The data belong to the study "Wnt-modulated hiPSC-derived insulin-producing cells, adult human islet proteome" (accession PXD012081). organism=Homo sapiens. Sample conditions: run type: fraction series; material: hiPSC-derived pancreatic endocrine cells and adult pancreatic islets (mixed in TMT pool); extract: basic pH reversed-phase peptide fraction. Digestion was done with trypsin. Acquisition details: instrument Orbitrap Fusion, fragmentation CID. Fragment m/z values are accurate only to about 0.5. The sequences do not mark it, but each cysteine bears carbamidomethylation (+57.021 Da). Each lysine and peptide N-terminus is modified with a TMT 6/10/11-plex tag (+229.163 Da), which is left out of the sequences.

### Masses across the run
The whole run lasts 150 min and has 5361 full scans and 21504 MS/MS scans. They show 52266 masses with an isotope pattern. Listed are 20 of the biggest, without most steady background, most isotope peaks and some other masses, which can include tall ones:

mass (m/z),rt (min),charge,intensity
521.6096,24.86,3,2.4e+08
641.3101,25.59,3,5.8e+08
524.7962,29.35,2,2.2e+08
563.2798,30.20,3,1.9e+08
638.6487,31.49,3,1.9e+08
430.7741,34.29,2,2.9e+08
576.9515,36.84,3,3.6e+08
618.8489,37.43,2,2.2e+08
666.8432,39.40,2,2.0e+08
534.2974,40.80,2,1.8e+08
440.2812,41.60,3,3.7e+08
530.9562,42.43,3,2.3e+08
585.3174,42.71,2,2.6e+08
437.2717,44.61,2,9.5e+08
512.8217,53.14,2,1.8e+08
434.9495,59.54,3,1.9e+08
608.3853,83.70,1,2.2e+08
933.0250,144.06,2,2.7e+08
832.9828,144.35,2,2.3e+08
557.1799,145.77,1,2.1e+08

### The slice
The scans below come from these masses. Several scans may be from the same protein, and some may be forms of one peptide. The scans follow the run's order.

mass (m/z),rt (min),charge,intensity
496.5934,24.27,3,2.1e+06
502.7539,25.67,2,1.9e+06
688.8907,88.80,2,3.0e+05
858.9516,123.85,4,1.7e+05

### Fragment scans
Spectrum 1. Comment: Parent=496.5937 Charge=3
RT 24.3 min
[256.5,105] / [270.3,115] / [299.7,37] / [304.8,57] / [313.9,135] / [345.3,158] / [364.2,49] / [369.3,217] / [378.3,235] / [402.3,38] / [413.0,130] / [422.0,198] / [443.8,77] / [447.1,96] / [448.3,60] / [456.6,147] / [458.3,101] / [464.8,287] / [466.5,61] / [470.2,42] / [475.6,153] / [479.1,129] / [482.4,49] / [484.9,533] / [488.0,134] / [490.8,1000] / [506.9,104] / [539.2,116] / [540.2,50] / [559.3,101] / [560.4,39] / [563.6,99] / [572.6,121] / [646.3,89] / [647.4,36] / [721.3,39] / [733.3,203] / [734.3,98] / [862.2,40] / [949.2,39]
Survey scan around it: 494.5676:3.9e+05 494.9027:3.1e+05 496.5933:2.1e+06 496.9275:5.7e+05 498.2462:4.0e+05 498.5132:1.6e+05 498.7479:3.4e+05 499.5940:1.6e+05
Identified fragments:
458.3 → y4
559.3 → y5
646.3 → y6
733.3 → y7
475.6 → y9^2
402.3 → b2
539.2 → b3
270.3 → b3^2
313.9 → b4^2
378.3 → b5^2
422.0 → b6^2
506.9 → b8-18^2
345.3 → y3 or b1
572.6 → y11^2 or b9^2
490.8 → p-18^3
540.2 → b3 M+1
560.4 → y5 M+1
647.4 → y6 M+1
734.3 → y7 M+1
Proposed peptides:
  DGHSESSTLIGR: 99%
Protein: Bone morphogenetic protein 1 (BMP1, P13497)

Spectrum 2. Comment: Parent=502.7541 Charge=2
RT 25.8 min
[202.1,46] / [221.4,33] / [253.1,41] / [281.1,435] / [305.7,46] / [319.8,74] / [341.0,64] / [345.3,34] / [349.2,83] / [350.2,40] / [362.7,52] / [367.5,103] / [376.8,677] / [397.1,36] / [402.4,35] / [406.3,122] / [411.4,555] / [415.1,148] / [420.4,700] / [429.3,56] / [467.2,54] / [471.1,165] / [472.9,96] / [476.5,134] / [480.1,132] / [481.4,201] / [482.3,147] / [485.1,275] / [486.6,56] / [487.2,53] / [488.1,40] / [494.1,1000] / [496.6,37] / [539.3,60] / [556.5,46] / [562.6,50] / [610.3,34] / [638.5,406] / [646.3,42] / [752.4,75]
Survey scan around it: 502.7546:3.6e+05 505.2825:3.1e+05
Identified fragments:
253.1 → y2
345.3 → b1
539.3 → b3
638.5 → b4
752.4 → b5
376.8 → b5^2
420.4 → b6^2
349.2 → y3-18
494.1 → p-18^2
Proposed peptides:
  DHGVNSF: 98%
Protein: Dihydropyrimidinase-related protein 2 (DPYSL2, Q16555)

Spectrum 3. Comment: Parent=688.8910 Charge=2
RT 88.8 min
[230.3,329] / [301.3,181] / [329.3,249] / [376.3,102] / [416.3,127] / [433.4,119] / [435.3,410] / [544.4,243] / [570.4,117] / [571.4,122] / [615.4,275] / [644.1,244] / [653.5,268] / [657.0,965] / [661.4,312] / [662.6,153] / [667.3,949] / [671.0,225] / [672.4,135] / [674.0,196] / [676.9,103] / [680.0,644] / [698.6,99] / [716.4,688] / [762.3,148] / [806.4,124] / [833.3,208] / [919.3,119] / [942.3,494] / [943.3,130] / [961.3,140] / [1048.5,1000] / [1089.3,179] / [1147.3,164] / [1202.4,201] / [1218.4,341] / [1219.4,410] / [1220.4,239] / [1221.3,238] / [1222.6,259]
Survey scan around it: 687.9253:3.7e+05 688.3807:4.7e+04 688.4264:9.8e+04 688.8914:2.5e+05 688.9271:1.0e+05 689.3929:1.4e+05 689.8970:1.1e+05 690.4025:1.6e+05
Identified fragments:
435.3 → y3
661.4 → y5
762.3 → y6
833.3 → y7
961.3 → y8
1048.5 → y9
329.3 → b1
416.3 → b2
544.4 → b3
615.4 → b4
716.4 → b5
942.3 → b7
301.3 → a1
680.0 → p-18^2
662.6 → y5 M+1
943.3 → b7 M+1
Proposed peptides:
  VSQATPEFLR: 99%
Protein: Protein-associating with the carboxyl-terminal domain of ezrin (SCYL3, Q8IZE3)

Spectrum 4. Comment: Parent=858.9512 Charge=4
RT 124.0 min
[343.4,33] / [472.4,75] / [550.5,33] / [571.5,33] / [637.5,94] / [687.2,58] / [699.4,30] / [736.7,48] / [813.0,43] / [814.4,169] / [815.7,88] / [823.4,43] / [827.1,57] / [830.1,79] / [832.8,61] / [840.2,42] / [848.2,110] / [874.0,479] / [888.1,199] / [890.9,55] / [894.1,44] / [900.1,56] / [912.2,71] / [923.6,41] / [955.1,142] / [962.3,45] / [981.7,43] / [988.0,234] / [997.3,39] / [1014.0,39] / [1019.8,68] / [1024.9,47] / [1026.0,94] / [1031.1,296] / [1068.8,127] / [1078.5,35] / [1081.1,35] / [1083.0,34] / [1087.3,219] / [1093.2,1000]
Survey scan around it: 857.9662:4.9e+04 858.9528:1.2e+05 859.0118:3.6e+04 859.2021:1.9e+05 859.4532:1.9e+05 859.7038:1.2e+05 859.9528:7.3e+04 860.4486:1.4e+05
Identified fragments: no assignments
Proposed peptides: unknown

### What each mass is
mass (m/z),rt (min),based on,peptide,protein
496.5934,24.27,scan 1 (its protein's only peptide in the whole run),DGHSESSTLIGR,BMP1 (rests on one peptide)
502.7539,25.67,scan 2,DHGVNSF,DPYSL2
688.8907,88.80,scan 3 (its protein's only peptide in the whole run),VSQATPEFLR,SCYL3 (rests on one peptide)
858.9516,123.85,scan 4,not assigned,-